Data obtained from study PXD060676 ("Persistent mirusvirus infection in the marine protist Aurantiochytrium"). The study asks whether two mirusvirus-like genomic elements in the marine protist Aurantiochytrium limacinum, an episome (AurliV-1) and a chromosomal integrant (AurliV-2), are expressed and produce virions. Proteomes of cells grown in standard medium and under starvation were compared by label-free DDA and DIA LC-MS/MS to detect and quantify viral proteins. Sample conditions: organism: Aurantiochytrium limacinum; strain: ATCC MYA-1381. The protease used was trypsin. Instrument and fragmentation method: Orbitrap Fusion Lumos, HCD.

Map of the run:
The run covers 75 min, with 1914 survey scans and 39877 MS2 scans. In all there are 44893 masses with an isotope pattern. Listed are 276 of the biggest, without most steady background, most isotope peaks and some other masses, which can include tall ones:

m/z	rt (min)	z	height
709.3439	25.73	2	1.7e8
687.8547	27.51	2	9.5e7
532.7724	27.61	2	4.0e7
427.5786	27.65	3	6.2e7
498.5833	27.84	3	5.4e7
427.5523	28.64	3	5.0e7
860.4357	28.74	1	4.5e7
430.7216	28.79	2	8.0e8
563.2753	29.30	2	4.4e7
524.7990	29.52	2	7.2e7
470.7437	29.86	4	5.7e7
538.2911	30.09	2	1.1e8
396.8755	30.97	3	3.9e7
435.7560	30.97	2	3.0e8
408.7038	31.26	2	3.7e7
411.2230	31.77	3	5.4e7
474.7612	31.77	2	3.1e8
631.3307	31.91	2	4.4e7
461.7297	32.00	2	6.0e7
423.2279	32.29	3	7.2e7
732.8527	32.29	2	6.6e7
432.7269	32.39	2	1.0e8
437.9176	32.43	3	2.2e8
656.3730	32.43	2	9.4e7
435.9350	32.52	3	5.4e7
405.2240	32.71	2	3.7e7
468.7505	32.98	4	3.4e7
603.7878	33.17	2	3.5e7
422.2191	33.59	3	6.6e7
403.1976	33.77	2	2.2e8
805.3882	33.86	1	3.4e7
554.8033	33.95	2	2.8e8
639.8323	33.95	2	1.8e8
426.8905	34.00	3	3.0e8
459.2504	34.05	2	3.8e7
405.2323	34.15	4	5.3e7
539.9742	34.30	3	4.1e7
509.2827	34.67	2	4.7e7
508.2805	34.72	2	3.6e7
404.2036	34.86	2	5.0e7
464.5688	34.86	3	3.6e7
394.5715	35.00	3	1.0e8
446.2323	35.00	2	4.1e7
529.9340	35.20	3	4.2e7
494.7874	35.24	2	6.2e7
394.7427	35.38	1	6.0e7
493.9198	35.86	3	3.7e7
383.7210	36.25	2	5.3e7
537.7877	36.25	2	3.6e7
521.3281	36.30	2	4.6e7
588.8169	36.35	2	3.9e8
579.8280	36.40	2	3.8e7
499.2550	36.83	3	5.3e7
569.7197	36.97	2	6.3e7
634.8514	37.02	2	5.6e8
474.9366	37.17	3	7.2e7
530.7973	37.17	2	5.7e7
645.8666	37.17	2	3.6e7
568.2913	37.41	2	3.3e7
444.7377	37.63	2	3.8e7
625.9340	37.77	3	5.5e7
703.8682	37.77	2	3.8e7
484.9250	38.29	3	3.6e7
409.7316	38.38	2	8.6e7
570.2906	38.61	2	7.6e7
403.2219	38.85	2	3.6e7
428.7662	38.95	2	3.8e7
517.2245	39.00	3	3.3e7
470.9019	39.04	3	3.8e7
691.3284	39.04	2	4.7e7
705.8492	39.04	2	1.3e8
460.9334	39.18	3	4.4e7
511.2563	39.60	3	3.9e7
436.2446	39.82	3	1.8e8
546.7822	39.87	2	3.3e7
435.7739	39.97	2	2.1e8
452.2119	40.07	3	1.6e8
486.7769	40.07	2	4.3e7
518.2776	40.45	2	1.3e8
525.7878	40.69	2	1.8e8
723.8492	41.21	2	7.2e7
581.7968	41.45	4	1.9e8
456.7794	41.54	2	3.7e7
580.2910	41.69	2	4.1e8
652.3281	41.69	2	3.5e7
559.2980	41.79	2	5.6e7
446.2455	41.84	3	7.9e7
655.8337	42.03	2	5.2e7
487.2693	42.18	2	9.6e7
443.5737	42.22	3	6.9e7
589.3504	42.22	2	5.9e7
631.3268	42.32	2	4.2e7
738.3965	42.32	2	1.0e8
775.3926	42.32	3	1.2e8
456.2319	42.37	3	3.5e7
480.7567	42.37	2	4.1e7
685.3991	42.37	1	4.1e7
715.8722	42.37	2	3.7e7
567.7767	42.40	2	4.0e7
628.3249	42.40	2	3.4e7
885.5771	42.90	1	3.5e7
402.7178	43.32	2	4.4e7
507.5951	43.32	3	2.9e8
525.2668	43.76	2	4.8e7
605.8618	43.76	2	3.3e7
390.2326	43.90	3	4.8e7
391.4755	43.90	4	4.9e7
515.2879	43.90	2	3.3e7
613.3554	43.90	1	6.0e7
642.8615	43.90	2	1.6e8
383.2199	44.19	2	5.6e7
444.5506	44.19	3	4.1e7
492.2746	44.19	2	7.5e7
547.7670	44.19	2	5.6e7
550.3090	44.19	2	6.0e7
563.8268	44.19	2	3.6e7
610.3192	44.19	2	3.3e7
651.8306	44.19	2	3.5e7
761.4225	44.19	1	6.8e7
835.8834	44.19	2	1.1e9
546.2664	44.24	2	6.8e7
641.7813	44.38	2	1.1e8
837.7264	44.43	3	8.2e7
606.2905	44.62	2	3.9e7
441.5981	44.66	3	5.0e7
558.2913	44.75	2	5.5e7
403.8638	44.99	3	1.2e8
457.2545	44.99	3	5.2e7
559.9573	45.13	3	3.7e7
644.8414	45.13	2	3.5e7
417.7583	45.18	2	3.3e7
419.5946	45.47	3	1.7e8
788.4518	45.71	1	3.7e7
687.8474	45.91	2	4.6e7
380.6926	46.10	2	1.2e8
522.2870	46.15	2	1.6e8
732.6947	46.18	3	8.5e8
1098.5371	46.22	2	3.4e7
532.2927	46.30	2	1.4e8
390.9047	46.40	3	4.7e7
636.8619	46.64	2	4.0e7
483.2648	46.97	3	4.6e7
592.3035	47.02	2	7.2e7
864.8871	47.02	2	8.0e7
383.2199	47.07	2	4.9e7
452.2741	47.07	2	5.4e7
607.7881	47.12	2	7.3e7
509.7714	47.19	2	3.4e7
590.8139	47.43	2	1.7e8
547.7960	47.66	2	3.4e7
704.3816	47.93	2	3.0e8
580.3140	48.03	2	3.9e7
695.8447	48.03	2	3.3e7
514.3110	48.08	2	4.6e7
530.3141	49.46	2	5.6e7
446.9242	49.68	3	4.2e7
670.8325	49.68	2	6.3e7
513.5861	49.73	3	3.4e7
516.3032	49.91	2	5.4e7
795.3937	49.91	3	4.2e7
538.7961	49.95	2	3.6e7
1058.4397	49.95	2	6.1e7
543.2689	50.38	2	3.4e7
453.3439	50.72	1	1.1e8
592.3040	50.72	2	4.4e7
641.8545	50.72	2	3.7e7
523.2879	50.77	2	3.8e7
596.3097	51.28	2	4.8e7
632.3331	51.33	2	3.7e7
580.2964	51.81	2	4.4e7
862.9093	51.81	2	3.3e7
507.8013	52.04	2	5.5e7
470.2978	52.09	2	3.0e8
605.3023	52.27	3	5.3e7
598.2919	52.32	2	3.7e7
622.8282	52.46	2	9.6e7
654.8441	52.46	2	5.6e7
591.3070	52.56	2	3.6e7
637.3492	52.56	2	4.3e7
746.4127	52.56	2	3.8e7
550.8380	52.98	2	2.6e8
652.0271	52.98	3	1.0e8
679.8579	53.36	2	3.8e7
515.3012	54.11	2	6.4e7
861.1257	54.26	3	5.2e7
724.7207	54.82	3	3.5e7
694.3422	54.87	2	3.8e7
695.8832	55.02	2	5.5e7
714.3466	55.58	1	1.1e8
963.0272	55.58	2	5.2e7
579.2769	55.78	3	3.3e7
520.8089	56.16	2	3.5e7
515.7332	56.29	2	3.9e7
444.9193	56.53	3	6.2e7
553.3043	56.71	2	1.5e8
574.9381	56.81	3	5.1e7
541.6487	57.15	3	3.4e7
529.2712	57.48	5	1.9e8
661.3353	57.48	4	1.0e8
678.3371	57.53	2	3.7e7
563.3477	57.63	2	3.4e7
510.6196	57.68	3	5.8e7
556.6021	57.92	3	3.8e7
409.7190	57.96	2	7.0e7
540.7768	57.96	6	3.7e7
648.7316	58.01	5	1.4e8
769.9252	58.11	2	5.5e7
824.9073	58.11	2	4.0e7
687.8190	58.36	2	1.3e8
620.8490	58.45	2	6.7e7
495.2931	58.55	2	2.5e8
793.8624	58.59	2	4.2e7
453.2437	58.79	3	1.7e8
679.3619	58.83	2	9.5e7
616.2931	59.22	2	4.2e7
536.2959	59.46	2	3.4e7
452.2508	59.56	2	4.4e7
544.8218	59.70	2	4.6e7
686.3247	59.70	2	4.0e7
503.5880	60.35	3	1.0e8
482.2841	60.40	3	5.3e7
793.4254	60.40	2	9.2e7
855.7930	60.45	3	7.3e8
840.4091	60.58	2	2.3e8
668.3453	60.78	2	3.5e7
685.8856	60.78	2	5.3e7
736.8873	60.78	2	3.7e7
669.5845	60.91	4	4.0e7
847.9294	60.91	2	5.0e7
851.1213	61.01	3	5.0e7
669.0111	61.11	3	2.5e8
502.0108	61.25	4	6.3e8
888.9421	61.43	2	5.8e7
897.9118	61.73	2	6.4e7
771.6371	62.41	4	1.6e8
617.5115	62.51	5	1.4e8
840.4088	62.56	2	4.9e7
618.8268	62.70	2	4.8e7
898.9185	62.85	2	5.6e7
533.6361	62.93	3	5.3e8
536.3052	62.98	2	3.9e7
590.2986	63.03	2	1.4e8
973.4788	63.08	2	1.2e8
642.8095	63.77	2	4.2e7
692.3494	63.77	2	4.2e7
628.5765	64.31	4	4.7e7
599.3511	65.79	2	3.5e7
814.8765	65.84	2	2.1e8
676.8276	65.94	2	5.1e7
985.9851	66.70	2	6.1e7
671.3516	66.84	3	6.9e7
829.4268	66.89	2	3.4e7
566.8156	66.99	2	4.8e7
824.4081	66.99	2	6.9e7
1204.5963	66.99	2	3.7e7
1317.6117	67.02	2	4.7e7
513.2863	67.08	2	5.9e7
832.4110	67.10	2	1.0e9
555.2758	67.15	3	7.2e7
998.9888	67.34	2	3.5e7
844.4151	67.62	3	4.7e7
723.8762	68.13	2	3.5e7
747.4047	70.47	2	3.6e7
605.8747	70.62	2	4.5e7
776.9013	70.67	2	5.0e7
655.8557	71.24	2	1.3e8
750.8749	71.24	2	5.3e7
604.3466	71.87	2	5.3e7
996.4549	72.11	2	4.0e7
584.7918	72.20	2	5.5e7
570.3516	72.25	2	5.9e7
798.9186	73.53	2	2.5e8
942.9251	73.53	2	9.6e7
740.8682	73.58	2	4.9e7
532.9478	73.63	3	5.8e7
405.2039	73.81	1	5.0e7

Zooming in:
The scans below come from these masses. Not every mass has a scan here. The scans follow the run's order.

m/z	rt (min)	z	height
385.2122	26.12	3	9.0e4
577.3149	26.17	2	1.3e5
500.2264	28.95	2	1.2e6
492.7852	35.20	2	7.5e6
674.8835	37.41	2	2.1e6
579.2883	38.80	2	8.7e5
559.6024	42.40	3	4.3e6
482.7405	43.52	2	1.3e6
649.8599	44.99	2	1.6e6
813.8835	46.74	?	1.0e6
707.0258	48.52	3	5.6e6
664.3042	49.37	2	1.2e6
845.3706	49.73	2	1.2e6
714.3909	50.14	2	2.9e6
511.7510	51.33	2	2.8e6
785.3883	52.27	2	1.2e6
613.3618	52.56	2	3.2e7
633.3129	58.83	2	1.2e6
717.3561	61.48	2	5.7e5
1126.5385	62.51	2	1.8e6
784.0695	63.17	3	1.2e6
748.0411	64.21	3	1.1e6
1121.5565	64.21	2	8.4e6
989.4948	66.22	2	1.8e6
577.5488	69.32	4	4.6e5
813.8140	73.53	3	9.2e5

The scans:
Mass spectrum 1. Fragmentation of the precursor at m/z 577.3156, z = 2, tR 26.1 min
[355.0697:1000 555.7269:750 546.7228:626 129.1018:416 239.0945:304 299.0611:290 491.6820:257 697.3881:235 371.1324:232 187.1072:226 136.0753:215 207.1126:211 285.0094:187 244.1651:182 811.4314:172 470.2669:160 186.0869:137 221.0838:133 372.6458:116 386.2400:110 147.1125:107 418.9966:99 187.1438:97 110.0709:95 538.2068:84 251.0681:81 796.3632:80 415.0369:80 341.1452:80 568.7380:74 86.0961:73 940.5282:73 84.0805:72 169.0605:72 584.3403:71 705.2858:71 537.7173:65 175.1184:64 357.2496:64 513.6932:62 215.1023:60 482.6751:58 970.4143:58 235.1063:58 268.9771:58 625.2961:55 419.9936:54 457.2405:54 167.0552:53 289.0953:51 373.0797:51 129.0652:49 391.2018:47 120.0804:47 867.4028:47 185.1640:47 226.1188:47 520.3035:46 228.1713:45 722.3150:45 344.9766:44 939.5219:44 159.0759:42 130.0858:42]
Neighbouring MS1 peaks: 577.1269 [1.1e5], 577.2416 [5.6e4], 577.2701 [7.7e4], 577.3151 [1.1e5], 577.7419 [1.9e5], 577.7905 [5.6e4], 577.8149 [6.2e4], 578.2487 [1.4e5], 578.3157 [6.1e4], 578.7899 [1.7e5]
Peptide candidates:
1) DVKNPQDLPK [99%]
Marked peaks: immonium K-NH3 84.0805, immonium L/I 86.0961, y1-H2O 129.1018, y1-NH3 130.0858, y1 147.1125, a2 187.1072, b2 215.1023, y2 244.1651, y3 357.2496, b4 457.2405, y8++ 470.2669, y6 697.3881, y7 811.4314, y8 939.5219

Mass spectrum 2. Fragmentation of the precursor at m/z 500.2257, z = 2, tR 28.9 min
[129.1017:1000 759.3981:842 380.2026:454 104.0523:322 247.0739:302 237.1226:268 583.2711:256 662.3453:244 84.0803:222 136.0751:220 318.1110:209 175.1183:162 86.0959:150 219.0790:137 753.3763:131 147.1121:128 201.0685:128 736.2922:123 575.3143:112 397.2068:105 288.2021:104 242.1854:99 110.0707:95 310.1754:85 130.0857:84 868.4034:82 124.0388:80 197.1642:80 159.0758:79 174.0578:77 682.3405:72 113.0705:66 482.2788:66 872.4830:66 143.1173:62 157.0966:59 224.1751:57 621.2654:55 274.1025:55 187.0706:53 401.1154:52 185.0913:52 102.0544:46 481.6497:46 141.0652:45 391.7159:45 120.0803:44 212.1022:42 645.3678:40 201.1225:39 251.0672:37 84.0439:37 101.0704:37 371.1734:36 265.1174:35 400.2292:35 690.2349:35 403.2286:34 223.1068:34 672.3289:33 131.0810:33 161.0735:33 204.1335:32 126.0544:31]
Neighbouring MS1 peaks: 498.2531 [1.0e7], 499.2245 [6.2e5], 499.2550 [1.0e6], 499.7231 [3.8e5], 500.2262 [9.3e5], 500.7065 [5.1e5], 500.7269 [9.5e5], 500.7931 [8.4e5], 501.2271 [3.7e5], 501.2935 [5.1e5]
Peptide candidates:
1) MDAVGESYK [99%]
Marked peaks: immonium E-H2O 84.0439, immonium K-NH3 84.0803, immonium E 102.0544, immonium M 104.0523, y1-H2O 129.1017, y1-NH3 130.0857, immonium Y 136.0751, y1 147.1121, a2 219.0790, b2 247.0739, internal GES 274.1025, y2 310.1754, b3 318.1110, y3 397.2068, y5 583.2711, y6 682.3405, y7 753.3763, y8 868.4034

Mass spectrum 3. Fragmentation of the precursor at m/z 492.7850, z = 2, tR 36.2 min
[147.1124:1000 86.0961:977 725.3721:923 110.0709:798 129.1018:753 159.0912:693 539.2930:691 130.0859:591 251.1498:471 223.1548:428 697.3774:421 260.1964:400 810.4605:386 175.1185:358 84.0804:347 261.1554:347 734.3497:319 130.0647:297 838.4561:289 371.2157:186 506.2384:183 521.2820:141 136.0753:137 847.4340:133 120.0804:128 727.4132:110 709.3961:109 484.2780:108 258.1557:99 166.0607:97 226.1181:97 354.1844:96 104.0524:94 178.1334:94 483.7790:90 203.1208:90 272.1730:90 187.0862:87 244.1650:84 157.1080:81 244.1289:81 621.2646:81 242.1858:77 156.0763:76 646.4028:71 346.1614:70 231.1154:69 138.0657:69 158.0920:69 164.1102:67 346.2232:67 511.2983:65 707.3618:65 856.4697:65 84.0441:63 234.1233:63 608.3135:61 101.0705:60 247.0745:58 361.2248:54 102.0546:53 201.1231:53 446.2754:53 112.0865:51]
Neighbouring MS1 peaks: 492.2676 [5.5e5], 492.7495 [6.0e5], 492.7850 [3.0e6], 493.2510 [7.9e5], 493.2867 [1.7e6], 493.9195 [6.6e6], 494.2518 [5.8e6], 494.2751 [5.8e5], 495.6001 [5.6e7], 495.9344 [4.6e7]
Peptide candidates:
1) RTPPSWLK [90%]
Marked peaks: immonium K-NH3 84.0804, immonium L/I 86.0961, immonium R-NH3 112.0865, y1-H2O 129.1018, y1-NH3 130.0859, y1 147.1124, immonium W 159.0912, y2-H2O 242.1858, b2 258.1557, y2 260.1964, b6-H2O++ 354.1844, y3 446.2754, p-H2O++ 483.7790, p-H2O++ isotope 484.2780, a5 511.2983, b5-H2O 521.2820, b5 539.2930, a6 697.3774, b6-H2O 707.3618, y6-H2O 709.3961, b6 725.3721, y6 727.4132, a7 810.4605, b7 838.4561

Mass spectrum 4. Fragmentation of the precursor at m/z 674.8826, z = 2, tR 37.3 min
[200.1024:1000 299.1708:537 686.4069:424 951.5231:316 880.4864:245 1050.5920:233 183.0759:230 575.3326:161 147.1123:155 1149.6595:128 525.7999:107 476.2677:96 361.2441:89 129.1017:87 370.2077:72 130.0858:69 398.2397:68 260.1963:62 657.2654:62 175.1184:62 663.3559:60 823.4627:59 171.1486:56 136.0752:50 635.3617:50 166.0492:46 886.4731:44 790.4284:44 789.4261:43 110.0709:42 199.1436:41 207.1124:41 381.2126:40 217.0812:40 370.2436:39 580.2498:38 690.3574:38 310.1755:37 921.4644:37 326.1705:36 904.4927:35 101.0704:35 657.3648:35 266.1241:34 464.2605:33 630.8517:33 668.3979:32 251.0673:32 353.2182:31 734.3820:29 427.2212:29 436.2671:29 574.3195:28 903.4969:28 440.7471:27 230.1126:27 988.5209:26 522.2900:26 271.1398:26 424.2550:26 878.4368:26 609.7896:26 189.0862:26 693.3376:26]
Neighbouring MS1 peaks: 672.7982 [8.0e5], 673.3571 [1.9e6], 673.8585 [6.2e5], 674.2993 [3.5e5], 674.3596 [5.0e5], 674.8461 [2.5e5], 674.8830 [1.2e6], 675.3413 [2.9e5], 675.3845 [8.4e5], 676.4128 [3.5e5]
Peptide candidates:
1) AQVVAGHPLDTIK [99%]
Marked peaks: immonium Q 101.0704, immonium H 110.0709, y1-H2O 129.1017, y1-NH3 130.0858, y1 147.1123, internal VV-CO 171.1486, b2-NH3 183.0759, internal DT-CO 189.0862, internal VV 199.1436, b2 200.1024, internal DT 217.0812, y2 260.1963, internal AGH 266.1241, b3 299.1708, internal PLD 326.1705, y3 361.2441, a4 370.2436, b4-NH3 381.2126, b4 398.2397, internal PLDT 427.2212, y8++ 440.7471, y4 476.2677, y10++ 525.7999, y11++ 575.3326, y12-NH3++ 630.8517, a7 635.3617, b7 663.3559, y6-H2O 668.3979, y6 686.4069, y7 823.4627, y8 880.4864, y9 951.5231, b10 988.5209, y10 1050.5920, y11 1149.6595

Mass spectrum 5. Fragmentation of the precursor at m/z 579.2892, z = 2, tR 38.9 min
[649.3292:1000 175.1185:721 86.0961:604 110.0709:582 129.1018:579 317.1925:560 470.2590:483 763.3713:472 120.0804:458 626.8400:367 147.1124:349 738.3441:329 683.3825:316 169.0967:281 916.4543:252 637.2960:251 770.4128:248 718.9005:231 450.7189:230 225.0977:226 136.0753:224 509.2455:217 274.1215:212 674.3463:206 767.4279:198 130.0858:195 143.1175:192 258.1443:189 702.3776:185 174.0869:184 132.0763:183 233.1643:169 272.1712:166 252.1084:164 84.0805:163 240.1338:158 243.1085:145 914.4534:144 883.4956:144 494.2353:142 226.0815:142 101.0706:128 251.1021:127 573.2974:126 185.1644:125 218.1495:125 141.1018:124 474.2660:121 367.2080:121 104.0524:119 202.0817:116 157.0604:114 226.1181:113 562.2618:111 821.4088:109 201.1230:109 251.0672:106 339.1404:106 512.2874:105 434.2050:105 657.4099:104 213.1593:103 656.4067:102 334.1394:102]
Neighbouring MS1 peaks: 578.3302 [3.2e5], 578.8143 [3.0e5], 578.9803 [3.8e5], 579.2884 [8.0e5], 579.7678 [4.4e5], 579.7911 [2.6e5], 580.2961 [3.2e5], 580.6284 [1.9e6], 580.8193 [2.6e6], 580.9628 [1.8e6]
Peptide candidates:
1) GLSHNPYVDR [99%]
Marked peaks: immonium L/I 86.0961, immonium H 110.0709, immonium Y 136.0753, a2 143.1175, y1 175.1185, b3-H2O 240.1338, b3 258.1443, internal SHN 339.1404, y7++ 450.7189, y8++ 494.2353, b5 509.2455, y5 649.3292, y6 763.3713

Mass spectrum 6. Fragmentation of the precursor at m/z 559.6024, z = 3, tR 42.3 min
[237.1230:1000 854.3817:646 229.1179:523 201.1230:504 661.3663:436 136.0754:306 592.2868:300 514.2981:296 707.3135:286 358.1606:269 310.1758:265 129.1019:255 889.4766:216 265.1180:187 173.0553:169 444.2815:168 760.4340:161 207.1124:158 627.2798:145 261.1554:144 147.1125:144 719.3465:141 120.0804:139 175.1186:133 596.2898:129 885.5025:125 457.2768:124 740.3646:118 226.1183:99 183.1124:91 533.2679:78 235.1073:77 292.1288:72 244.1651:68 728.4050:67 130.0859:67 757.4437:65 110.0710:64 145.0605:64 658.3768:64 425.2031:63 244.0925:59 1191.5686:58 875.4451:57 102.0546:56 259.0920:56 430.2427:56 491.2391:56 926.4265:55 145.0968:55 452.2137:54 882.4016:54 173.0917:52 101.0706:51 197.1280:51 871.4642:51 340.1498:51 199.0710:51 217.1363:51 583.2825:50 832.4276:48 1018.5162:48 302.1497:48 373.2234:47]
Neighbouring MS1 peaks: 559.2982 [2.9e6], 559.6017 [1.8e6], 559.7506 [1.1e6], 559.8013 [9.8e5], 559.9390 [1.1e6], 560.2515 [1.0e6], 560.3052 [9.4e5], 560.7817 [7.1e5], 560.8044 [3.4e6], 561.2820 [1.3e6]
Peptide candidates:
1) DGANKPPAGELCVDYK [99%]
Marked peaks: immonium E 102.0546, y1-H2O 129.1019, y1-NH3 130.0859, immonium Y 136.0754, a2 145.0605, y1 147.1125, b2 173.0553, b5-NH3++ 235.1073, b3 244.0925, y2 310.1758, y3 425.2031, b6 583.2825, y11++ 596.2898, y5 627.2798, y6 740.3646, y8 926.4265, y11 1191.5686

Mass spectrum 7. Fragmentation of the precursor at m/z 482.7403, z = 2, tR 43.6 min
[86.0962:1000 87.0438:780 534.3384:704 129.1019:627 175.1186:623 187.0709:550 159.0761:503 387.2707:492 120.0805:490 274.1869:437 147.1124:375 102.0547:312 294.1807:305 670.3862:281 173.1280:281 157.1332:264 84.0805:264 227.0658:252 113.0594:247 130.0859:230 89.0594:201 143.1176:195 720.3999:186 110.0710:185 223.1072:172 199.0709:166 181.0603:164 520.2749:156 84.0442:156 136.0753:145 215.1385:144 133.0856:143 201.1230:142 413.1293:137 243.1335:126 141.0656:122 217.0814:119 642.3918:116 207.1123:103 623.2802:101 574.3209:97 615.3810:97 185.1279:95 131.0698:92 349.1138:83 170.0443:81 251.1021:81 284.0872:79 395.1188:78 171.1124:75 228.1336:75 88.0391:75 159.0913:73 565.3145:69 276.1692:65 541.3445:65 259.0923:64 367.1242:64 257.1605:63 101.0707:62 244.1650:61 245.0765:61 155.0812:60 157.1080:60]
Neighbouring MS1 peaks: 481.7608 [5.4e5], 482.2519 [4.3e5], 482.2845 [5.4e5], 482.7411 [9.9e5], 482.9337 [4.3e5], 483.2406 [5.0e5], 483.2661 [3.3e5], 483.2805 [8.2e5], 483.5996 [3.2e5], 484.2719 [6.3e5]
Peptide candidates:
1) EDGEFLVR [99%]
Marked peaks: immonium E-H2O 84.0442, immonium L/I 86.0962, immonium D 88.0391, a1 102.0547, immonium F 120.0805, y1-H2O 157.1080, y1 175.1186, a2 217.0814, b2-H2O 227.0658, b2 245.0765, y2-NH3 257.1605, y2 274.1869, b3-H2O 284.0872, y3 387.2707, b4-H2O 413.1293, y4 534.3384, y6 720.3999

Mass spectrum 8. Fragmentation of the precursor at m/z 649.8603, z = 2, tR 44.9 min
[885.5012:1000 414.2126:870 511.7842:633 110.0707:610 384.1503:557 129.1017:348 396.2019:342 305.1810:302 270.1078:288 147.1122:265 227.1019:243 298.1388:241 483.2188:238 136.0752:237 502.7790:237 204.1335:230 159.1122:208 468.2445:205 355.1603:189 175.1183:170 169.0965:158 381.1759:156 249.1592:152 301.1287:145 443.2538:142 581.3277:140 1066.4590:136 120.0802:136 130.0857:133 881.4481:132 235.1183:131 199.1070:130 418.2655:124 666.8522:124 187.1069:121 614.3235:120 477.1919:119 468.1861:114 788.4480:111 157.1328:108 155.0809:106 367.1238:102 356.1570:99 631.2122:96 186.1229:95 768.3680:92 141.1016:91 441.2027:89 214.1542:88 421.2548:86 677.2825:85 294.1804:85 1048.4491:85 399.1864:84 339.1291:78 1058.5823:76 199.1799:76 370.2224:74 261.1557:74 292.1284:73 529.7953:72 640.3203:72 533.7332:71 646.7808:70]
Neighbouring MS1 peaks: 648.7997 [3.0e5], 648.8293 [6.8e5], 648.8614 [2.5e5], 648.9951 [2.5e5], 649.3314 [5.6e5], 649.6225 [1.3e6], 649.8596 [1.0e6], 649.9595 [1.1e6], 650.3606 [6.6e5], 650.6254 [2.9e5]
Peptide candidates:
1) LYHPEQIITGK [99%]
Marked peaks: immonium H 110.0707, y1-H2O 129.1017, y1-NH3 130.0857, immonium Y 136.0752, y1 147.1122, y2-H2O 186.1229, y2-NH3 187.1069, internal PE-CO 199.1070, y2 204.1335, internal PE 227.1019, internal HP 235.1183, a2 249.1592, internal YH 301.1287, y3 305.1810, internal PEQ 355.1603, b3-H2O 396.2019, b3 414.2126, y4 418.2655, y8++ 443.2538, internal PEQI 468.2445, y9-H2O++ 502.7790, y9++ 511.7842, internal PEQII 581.3277, b6 768.3680, y7 788.4480, b7 881.4481, y8 885.5012

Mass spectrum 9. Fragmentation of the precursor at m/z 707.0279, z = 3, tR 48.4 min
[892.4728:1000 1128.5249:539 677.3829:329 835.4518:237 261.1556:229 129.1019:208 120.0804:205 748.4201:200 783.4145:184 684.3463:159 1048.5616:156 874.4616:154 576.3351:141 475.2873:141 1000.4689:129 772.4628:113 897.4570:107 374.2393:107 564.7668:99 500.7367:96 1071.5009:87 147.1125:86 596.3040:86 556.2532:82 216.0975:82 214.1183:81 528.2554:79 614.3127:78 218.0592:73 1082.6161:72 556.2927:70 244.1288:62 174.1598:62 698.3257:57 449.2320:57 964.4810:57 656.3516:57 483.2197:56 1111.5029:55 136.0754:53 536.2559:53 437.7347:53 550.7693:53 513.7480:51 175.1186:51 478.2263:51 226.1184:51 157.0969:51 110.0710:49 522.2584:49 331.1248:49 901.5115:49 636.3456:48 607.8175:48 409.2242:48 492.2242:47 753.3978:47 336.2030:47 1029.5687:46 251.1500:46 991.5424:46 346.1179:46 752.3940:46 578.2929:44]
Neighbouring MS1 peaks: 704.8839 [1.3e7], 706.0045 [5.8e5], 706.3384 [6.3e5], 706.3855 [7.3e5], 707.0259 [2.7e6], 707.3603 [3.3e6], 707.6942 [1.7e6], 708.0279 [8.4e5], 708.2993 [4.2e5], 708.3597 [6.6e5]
Peptide candidates:
1) FGGVH[Oxidation]GVINCAGVGSATTTINK [65%]
Marked peaks: immonium H 110.0710, immonium F 120.0804, y1-H2O 129.1019, y1 147.1125, internal GV 157.0969, internal GGV 214.1183, internal GSA 216.0975, internal NC 218.0592, y2-NH3 244.1288, y2 261.1556, internal NCAG 346.1179, y3 374.2393, y8-H2O++ 409.2242, y9-H2O++ 437.7347, b9++ 449.2320, y4 475.2873, b10-NH3++ 492.2242, b10++ 500.7367, b11++ 536.2559, b12-NH3++ 556.2532, b12++ 564.7668, y5 576.3351, y6 677.3829, y7 748.4201, b8 783.4145, y8 835.4518, y9-H2O 874.4616, y9 892.4728, b9 897.4570, y10 991.5424, b10 1000.4689, y11 1048.5616, b11 1071.5009, b12-NH3 1111.5029, b12 1128.5249

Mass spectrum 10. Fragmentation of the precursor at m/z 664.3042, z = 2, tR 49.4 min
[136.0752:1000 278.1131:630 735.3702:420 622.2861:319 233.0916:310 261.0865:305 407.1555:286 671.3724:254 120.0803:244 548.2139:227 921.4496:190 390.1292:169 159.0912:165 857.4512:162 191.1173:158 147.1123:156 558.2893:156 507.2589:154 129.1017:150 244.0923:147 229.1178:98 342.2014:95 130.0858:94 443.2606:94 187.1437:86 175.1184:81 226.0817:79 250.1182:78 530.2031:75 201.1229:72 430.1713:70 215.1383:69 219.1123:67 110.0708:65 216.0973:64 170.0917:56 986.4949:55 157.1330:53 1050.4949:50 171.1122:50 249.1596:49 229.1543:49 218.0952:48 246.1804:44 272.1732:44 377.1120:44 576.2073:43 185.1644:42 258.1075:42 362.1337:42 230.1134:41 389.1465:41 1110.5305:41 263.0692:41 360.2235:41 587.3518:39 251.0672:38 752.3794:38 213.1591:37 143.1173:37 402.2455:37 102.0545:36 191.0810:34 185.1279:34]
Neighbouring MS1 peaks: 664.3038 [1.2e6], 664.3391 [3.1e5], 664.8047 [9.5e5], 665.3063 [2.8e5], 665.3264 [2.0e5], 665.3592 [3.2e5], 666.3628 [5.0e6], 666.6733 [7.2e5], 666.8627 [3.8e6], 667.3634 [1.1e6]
Peptide candidates:
1) YNEWLDM[Oxidation]NVK [99%]
Marked peaks: immonium E 102.0545, y1-H2O 129.1017, y1-NH3 130.0858, immonium Y 136.0752, y1 147.1123, immonium W 159.0912, internal LD-CO 201.1229, internal NE-CO 216.0973, internal NE-H2O 226.0817, internal LD 229.1178, y2-NH3 229.1543, internal NE 244.0923, y2 246.1804, a2 250.1182, b2-NH3 261.0865, internal DM[Oxidation] 263.0692, b2 278.1131, y3 360.2235, internal DM[Oxidation]N 377.1120, b3-H2O 389.1465, b3-NH3 390.1292, b3 407.1555, internal NEW 430.1713, y4-CH4SO 443.2606, y4 507.2589, y5-CH4SO 558.2893, b4-NH3 576.2073, y5 622.2861, y6-CH4SO 671.3724, y6 735.3702, y7-CH4SO 857.4512, y7 921.4496, y8-CH4SO 986.4949, y8 1050.4949

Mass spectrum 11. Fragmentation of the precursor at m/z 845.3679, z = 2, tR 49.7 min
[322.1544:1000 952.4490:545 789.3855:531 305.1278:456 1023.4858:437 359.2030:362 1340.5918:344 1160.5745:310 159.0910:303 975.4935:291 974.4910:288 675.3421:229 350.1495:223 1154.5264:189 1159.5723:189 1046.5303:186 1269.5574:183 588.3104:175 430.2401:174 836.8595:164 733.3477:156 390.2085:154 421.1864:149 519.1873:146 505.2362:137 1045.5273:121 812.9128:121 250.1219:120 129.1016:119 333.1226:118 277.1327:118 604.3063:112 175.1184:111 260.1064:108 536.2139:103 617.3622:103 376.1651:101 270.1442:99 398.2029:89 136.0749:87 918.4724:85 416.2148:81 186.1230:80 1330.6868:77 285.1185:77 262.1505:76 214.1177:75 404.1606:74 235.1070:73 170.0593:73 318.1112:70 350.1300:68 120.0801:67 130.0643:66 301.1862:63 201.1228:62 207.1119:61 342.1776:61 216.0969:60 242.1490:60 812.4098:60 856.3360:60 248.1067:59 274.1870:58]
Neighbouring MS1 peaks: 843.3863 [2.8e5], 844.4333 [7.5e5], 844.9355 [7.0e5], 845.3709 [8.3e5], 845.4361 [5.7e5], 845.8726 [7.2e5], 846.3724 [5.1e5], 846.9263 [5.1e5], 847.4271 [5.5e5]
Peptide candidates:
1) WYADMAYNSGTAPSR [99%]
Marked peaks: immonium Y 136.0749, immonium W 159.0910, y1 175.1184, internal YA-CO 207.1119, internal YA 235.1070, y2 262.1505, internal TAP 270.1442, internal ADM 318.1112, a2 322.1544, y3-NH3 342.1776, b2 350.1495, y3 359.2030, b3 421.1864, y4 430.2401, b4 536.2139, y6 588.3104, y7 675.3421, y8 789.3855, p-NH3++ 836.8595, y9 952.4490, y10 1023.4858, y11 1154.5264, y12 1269.5574, y13 1340.5918

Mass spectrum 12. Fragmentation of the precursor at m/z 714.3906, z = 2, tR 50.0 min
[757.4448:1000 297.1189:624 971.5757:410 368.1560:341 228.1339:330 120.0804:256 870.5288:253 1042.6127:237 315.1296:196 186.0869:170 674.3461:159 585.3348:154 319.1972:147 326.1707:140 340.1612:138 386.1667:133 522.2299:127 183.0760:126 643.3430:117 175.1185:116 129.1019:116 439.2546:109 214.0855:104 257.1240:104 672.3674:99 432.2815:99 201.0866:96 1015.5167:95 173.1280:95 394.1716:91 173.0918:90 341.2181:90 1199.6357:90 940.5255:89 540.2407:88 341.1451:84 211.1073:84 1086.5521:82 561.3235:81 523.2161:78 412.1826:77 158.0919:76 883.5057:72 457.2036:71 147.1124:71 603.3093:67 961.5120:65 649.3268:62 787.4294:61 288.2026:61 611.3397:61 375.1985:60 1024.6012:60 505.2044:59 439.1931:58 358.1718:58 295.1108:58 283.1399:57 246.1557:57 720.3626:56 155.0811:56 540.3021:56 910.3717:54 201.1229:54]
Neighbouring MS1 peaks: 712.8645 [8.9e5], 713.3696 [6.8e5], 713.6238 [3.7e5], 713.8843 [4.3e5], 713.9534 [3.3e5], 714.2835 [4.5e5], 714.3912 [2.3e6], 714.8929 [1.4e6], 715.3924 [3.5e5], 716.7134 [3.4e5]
Peptide candidates:
1) VQLANNLALDEAR via the M+1 peak [99%]
Marked peaks: y1-NH3 158.0919, y1 175.1185, b2-NH3 211.1073, b2 228.1339, y2 246.1557, b3 341.2181, y3-NH3 358.1718, y3 375.1985, y5 603.3093, y6 674.3461, y7 787.4294, y9 1015.5167, y10 1086.5521, y11 1199.6357

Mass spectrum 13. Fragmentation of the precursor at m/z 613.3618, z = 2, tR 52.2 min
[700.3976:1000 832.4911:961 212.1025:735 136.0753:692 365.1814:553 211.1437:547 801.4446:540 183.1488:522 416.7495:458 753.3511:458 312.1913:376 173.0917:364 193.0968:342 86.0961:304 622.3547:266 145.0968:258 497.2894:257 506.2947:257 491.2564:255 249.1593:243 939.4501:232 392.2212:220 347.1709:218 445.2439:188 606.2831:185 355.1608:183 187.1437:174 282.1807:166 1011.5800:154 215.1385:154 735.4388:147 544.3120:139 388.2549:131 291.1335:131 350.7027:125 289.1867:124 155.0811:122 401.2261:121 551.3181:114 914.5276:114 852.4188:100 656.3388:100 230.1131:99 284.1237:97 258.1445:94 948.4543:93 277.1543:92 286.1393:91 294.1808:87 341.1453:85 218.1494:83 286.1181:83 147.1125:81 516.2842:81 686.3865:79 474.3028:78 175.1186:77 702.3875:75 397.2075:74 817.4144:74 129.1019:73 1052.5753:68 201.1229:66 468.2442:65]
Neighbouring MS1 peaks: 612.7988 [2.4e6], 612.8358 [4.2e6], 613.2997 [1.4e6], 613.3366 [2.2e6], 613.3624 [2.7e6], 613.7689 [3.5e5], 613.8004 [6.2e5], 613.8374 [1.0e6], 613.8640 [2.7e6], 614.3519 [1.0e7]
Peptide candidates:
1) LTPLTPEVISR [99%]
Marked peaks: immonium L/I 86.0961, y1 175.1186, a2 187.1437, b2 215.1385, b3-H2O 294.1808, b3 312.1913, y6++ 350.7027, y7-H2O++ 392.2212, y7++ 401.2261, y4 474.3028, y9-H2O++ 497.2894, y9++ 506.2947, y6 700.3976, y7 801.4446, y8 914.5276, y9 1011.5800

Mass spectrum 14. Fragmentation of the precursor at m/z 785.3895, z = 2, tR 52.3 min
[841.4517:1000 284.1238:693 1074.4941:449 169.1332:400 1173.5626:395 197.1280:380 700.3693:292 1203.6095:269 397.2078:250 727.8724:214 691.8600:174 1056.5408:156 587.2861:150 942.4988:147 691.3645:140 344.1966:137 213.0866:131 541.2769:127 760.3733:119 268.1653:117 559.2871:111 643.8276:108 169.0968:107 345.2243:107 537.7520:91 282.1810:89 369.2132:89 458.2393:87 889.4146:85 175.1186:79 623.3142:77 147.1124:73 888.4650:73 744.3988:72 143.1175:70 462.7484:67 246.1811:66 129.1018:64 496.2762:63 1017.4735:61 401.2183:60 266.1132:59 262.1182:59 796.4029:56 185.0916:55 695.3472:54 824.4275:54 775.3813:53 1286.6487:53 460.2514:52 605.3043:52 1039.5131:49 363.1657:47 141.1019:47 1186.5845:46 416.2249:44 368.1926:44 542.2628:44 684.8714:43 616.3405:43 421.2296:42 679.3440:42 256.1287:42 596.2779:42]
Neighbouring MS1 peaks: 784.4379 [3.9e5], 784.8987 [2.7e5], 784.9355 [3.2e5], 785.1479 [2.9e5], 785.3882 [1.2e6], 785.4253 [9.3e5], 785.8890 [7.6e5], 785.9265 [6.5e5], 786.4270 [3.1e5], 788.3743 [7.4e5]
Peptide candidates:
1) DPAIVGQEHYDVAR [99%]
Marked peaks: internal PA-CO 141.1019, internal PA 169.0968, y1 175.1186, a2 185.0916, b2 213.0866, a3 256.1287, b3-H2O 266.1132, internal PAI 282.1810, b3 284.1238, y3 345.2243, a4 369.2132, b4 397.2078, y4 460.2514, b5 496.2762, y9++ 537.7520, y10++ 587.2861, y5-H2O 605.3043, y5 623.3142, y11++ 643.8276, y12++ 679.3440, y13++ 727.8724, y6 760.3733, y7 889.4146, y8 1017.4735, y9 1074.4941, y10 1173.5626, y11 1286.6487

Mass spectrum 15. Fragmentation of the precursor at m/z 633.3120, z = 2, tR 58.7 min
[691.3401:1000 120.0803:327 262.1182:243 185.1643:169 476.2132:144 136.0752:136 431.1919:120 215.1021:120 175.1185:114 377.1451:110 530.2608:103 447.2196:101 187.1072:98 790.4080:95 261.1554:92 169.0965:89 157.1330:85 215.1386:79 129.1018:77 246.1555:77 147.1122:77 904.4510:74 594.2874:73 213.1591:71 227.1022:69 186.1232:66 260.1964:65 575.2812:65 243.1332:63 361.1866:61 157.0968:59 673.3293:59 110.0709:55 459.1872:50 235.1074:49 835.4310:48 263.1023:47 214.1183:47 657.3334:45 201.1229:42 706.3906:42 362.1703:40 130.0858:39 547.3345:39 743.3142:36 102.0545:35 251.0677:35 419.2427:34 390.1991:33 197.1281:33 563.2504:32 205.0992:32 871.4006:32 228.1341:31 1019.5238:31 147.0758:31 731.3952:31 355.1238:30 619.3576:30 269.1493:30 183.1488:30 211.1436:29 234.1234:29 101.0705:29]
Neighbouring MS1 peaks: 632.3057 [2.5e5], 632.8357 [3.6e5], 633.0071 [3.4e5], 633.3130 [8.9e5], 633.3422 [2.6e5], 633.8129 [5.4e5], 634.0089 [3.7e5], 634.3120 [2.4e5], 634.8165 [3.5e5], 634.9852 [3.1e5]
Peptide candidates:
1) VDFNVPFGEGGK [99%]
Marked peaks: immonium E 102.0545, immonium F 120.0803, y1-H2O 129.1018, y1-NH3 130.0858, y1 147.1122, y2-H2O 186.1232, a2 187.1072, internal VP 197.1281, internal NV 214.1183, b2 215.1021, internal FN-CO 234.1234, internal DF-CO 235.1074, y3 261.1554, internal FN 262.1182, internal DF 263.1023, internal FNV 361.1866, b3 362.1703, internal DFN 377.1451, y4 390.1991, internal PFGE 431.1919, y5 447.2196, b4-NH3 459.1872, b4 476.2132, b5 575.2812, y6 594.2874, y7-H2O 673.3293, y7 691.3401, y8 790.4080, y9 904.4510

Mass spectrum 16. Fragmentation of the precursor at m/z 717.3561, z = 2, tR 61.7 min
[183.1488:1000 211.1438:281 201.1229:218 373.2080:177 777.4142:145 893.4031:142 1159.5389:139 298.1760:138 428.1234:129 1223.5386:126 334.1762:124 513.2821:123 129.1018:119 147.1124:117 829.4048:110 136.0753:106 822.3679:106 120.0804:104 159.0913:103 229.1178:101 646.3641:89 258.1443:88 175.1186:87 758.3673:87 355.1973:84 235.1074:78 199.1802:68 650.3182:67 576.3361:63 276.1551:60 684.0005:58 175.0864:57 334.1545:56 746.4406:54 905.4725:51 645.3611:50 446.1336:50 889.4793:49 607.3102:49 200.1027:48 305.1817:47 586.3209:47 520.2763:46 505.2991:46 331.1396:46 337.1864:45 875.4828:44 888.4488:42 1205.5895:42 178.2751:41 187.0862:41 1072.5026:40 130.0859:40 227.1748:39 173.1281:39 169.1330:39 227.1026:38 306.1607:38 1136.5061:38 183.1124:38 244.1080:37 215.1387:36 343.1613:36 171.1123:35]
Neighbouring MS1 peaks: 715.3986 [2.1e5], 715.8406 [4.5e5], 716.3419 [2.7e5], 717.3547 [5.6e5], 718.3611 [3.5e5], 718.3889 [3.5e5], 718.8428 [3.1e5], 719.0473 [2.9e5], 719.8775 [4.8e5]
Peptide candidates:
1) VEGGWQGLSFPEK [99%]
Marked peaks: immonium F 120.0804, y1-H2O 129.1018, y1-NH3 130.0859, y1 147.1124, immonium W 159.0913, a2 201.1229, b2 229.1178, a3 258.1443, y2 276.1551, b4 343.1613, y3-H2O 355.1973, y3 373.2080, y4 520.2763, y5 607.3102, y7 777.4142, y8-NH3 888.4488, y8 905.4725, y11 1205.5895

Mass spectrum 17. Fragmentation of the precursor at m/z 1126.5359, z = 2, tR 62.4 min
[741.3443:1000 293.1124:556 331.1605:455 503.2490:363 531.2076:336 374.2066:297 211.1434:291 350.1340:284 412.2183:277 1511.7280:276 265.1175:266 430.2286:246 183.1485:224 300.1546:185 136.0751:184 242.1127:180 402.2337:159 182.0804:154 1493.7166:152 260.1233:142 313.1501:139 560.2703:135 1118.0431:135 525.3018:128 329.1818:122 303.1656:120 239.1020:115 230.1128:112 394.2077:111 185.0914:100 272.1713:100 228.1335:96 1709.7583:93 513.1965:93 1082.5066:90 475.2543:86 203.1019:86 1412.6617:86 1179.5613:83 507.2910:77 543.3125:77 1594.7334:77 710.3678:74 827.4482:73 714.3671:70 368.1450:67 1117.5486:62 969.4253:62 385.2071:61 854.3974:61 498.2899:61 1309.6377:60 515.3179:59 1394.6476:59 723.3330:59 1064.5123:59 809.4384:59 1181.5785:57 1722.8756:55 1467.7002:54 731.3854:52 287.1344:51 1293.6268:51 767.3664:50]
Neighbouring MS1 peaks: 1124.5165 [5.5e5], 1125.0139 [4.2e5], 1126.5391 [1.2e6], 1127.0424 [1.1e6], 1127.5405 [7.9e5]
Peptide candidates:
1) TTGAVLDSGDGVTHTVPIYEGY [99%]
Marked peaks: immonium Y 136.0751, y1 182.0804, internal PI-CO 183.1485, b2-H2O 185.0914, b2 203.1019, internal PI 211.1434, internal GAV 228.1335, internal TGA 230.1128, y2 239.1020, b3-H2O 242.1127, b3 260.1233, internal YE-CO 265.1175, internal YE 293.1124, a4 303.1656, b4-H2O 313.1501, internal TGAV 329.1818, b4 331.1605, y3-H2O 350.1340, y3 368.1450, internal PIY 374.2066, a5 402.2337, b5-H2O 412.2183, b5 430.2286, internal PIYE 503.2490, y4-H2O 513.1965, a6 515.3179, b6-H2O 525.3018, y4 531.2076, b6 543.3125, internal PIYEG 560.2703, y6-H2O 723.3330, y6 741.3443, y10 1179.5613, b15-H2O 1394.6476, b15 1412.6617, b16-H2O 1493.7166, b16 1511.7280, y15 1594.7334, y16 1709.7583

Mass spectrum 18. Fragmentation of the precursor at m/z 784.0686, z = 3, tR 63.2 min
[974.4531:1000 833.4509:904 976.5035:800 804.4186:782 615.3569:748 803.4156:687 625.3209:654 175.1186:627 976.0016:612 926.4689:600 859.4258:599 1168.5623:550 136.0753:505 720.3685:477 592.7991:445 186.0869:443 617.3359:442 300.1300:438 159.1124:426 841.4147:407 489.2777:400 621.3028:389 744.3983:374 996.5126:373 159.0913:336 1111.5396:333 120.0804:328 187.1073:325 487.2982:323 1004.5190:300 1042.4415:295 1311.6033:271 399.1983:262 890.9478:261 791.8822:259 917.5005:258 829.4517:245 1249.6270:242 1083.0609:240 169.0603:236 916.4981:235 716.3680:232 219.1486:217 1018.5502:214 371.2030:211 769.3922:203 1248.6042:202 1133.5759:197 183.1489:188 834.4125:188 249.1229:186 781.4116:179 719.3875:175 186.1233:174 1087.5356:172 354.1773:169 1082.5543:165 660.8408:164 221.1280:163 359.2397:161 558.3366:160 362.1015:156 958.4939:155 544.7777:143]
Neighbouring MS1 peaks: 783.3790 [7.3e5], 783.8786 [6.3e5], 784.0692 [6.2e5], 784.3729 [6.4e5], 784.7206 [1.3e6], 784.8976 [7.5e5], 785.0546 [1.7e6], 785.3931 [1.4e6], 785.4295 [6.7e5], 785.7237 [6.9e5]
Peptide candidates:
1) GQNVVAVVSALSSETKEEGTTSR via the M+1 peak [90%]
Marked peaks: b2-NH3 169.0603, y1 175.1186, b2 186.0869, b3 300.1300, a4 371.2030, b4 399.1983, y15++ 791.8822, y16++ 841.4147, y17++ 890.9478, y18++ 926.4689, y19++ 976.0016, y19++ isotope 976.5035, y21++ 1082.5543, y21++ isotope 1083.0609, y12 1311.6033

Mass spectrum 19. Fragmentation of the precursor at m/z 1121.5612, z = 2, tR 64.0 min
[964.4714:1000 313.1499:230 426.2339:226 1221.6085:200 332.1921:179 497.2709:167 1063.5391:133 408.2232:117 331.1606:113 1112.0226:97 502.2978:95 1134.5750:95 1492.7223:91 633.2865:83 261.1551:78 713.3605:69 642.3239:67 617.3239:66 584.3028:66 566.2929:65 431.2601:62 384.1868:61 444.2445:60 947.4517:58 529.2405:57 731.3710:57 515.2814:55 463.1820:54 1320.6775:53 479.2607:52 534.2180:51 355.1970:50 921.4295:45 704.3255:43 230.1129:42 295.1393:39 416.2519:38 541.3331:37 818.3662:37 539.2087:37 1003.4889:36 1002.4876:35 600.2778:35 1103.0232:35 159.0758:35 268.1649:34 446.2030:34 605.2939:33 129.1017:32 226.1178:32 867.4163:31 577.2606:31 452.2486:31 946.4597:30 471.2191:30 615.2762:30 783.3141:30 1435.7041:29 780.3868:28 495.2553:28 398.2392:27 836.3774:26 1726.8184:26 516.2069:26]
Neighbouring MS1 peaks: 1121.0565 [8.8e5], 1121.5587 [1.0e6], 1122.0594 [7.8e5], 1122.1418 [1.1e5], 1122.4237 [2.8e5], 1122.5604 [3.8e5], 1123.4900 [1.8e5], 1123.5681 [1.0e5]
Peptide candidates:
1) SAATIASFGDVSAVPSYDAVANK via the M+1 peak [99%]
Marked peaks: y1-H2O 129.1017, b2 159.0758, b3 230.1129, y2 261.1551, internal AVP 268.1649, b4-H2O 313.1499, b4 331.1606, y3 332.1921, internal SAVP 355.1970, a5 416.2519, b5-H2O 426.2339, y4 431.2601, b5 444.2445, internal PSYD 463.1820, b6-H2O 497.2709, y5 502.2978, b6 515.2814, internal PSYDA 534.2180, b7-H2O 584.3028, y6 617.3239, internal PSYDAV 633.2865, b8-H2O 731.3710, y7 780.3868, y8 867.4163, b10 921.4295, y9-H2O 946.4597, y9-NH3 947.4517, y9 964.4714, b11-H2O 1002.4876, b11-H2O isotope 1003.4889, y10 1063.5391, y11 1134.5750, y12 1221.6085, y13 1320.6775, y14 1435.7041, y15 1492.7223, y17 1726.8184

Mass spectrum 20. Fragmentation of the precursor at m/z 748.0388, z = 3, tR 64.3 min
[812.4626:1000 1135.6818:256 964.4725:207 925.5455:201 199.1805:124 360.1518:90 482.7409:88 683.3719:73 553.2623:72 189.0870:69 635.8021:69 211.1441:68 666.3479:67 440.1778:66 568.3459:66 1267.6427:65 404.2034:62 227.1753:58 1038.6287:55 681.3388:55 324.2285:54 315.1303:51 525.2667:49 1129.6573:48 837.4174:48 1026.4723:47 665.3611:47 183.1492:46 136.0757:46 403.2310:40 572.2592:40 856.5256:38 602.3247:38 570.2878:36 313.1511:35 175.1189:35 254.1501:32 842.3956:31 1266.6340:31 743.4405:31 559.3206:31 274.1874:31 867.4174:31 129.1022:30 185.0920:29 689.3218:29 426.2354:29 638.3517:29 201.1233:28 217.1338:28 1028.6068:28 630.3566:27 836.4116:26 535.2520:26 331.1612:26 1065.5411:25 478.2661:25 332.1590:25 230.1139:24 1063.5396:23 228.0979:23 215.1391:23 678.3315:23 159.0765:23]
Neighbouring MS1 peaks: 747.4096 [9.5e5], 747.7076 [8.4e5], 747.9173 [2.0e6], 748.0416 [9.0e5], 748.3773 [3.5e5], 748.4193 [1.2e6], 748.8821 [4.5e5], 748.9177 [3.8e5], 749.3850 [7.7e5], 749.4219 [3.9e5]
Peptide candidates:
1) SAATIASFGDVSAVPSYDAVANK via the M+1 peak [90%]
Marked peaks: y1-H2O 129.1022, immonium Y 136.0757, b2 159.0765, b3 230.1139, b4-H2O 313.1511, b4 331.1612, b5-H2O 426.2354, y9++ 482.7409, y8 867.4174, y9 964.4725, y10 1063.5396

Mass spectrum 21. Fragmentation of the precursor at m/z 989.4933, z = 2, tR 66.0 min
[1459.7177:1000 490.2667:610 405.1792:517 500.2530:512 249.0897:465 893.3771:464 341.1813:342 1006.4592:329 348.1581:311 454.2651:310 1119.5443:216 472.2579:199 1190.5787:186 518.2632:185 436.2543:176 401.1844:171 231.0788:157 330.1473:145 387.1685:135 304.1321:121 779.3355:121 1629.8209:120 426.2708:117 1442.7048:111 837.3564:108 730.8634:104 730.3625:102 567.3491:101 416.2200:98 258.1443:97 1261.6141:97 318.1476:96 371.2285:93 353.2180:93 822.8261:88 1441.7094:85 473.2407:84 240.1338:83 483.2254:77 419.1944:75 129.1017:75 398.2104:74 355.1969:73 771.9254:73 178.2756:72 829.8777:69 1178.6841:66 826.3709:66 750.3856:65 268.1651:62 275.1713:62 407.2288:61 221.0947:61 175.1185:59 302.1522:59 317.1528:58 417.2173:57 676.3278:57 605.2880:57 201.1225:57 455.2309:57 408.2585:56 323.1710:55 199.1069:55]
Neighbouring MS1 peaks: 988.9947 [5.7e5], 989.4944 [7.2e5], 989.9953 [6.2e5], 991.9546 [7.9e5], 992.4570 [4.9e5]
Peptide candidates:
1) M[Oxidation]TVGLPTAALLNCADNTGAK via the M+1 peak [99%]
Marked peaks: y1-H2O 129.1017, internal PT 199.1069, y2-NH3 201.1225, a2 221.0947, b2-H2O 231.0788, b2 249.0897, y3-NH3 258.1443, internal GLP 268.1651, y3 275.1713, b3-H2O 330.1473, b4-CH4SO 341.1813, b3 348.1581, internal TVGL 371.2285, b4-H2O 387.1685, b4 405.1792, b5-CH4SO 454.2651, a5 490.2667, b5-H2O 500.2530, b5 518.2632, internal PTAALL 567.3491, y6 605.2880, y7 676.3278, y15++ 730.3625, y15++ isotope 730.8634, y8 779.3355, y9 893.3771, y10 1006.4592, y11 1119.5443, y12 1190.5787, y13 1261.6141, y15-H2O 1441.7094, y15-H2O isotope 1442.7048, y15 1459.7177, y17 1629.8209

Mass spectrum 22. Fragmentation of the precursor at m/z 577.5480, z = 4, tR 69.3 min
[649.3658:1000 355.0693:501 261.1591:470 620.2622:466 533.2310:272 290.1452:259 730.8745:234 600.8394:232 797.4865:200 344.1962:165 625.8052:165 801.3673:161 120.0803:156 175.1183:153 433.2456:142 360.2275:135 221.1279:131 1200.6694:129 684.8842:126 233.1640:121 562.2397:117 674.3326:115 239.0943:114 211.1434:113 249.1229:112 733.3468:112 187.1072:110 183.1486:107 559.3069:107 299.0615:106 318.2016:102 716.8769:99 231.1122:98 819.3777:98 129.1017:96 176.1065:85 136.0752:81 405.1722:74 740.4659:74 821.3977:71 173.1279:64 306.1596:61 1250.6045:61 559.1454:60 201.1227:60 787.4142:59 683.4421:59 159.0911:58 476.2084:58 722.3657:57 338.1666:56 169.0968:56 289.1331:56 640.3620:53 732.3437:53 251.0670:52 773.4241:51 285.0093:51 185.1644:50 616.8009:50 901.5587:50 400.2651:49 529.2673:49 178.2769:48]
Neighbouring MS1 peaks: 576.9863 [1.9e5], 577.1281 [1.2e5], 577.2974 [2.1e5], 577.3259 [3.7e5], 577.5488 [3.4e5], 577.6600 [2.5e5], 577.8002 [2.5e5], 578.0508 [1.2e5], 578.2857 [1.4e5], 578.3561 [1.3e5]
Peptide candidates:
1) GVNWASFHHTLPLIISGADDR via the M+1 peak [99%]
Marked peaks: immonium F 120.0803, a2 129.1017, immonium W 159.0911, y1 175.1183, y2 290.1452, y3 405.1722, y4 476.2084, y5 533.2310, b11-H2O++ 616.8009, y6 620.2622, b11++ 625.8052, b12++ 674.3326, b13-NH3++ 722.3657, b13++ 730.8745, y7 733.3468, b14++ 787.4142, b11 1250.6045

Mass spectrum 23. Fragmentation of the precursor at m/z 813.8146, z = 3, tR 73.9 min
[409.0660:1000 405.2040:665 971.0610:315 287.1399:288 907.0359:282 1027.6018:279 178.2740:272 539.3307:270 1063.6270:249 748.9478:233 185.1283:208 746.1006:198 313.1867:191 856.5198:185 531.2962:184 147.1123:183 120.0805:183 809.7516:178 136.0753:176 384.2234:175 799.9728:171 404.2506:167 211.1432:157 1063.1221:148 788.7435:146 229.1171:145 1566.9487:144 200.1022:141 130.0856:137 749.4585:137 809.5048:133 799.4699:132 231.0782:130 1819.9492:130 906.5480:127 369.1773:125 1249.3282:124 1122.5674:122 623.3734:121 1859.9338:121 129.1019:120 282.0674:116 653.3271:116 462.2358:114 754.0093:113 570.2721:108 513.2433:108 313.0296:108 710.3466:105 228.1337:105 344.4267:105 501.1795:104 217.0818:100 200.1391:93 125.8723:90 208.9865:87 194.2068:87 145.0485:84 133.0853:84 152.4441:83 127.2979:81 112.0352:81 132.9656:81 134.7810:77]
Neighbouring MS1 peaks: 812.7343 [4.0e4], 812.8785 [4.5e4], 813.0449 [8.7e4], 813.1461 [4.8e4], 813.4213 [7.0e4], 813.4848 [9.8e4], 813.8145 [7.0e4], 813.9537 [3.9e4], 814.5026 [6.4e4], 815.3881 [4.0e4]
Peptide candidates:
1) LAQAIETLTGALFQRPPLISAVK via the M+2 peak [90%]
Marked peaks: immonium F 120.0805, y1-H2O 129.1019, y1-NH3 130.0856, y1 147.1123, b2 185.1283, b3 313.1867, b4 384.2234, y4 404.2506, y14++ 748.9478, y15++ 799.4699, y15++ isotope 799.9728, y17++ 906.5480, y18++ 971.0610, y19++ 1027.6018, y20++ 1063.1221, y20++ isotope 1063.6270

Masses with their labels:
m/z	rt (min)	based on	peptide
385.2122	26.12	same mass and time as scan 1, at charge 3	DVKNPQDLPK
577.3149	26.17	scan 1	DVKNPQDLPK
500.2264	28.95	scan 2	MDAVGESYK
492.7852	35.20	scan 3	RTPPSWLK
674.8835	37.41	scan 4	AQVVAGHPLDTIK
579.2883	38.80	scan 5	GLSHNPYVDR
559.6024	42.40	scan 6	DGANKPPAGELCVDYK
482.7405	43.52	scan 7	EDGEFLVR
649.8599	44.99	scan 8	LYHPEQIITGK
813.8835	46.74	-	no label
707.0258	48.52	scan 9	FGGVH[Oxidation]GVINCAGVGSATTTINK (uncertain)
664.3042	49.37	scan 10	YNEWLDM[Oxidation]NVK
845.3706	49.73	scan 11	WYADMAYNSGTAPSR
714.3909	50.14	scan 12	VQLANNLALDEAR via the M+1 peak
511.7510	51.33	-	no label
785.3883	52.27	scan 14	DPAIVGQEHYDVAR
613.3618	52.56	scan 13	LTPLTPEVISR
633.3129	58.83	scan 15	VDFNVPFGEGGK
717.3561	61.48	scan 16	VEGGWQGLSFPEK
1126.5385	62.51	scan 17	TTGAVLDSGDGVTHTVPIYEGY
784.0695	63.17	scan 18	GQNVVAVVSALSSETKEEGTTSR via the M+1 peak
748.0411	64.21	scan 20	SAATIASFGDVSAVPSYDAVANK via the M+1 peak
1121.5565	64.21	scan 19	SAATIASFGDVSAVPSYDAVANK via the M+1 peak
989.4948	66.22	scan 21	M[Oxidation]TVGLPTAALLNCADNTGAK via the M+1 peak
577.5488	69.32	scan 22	GVNWASFHHTLPLIISGADDR via the M+1 peak
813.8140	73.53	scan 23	LAQAIETLTGALFQRPPLISAVK via the M+2 peak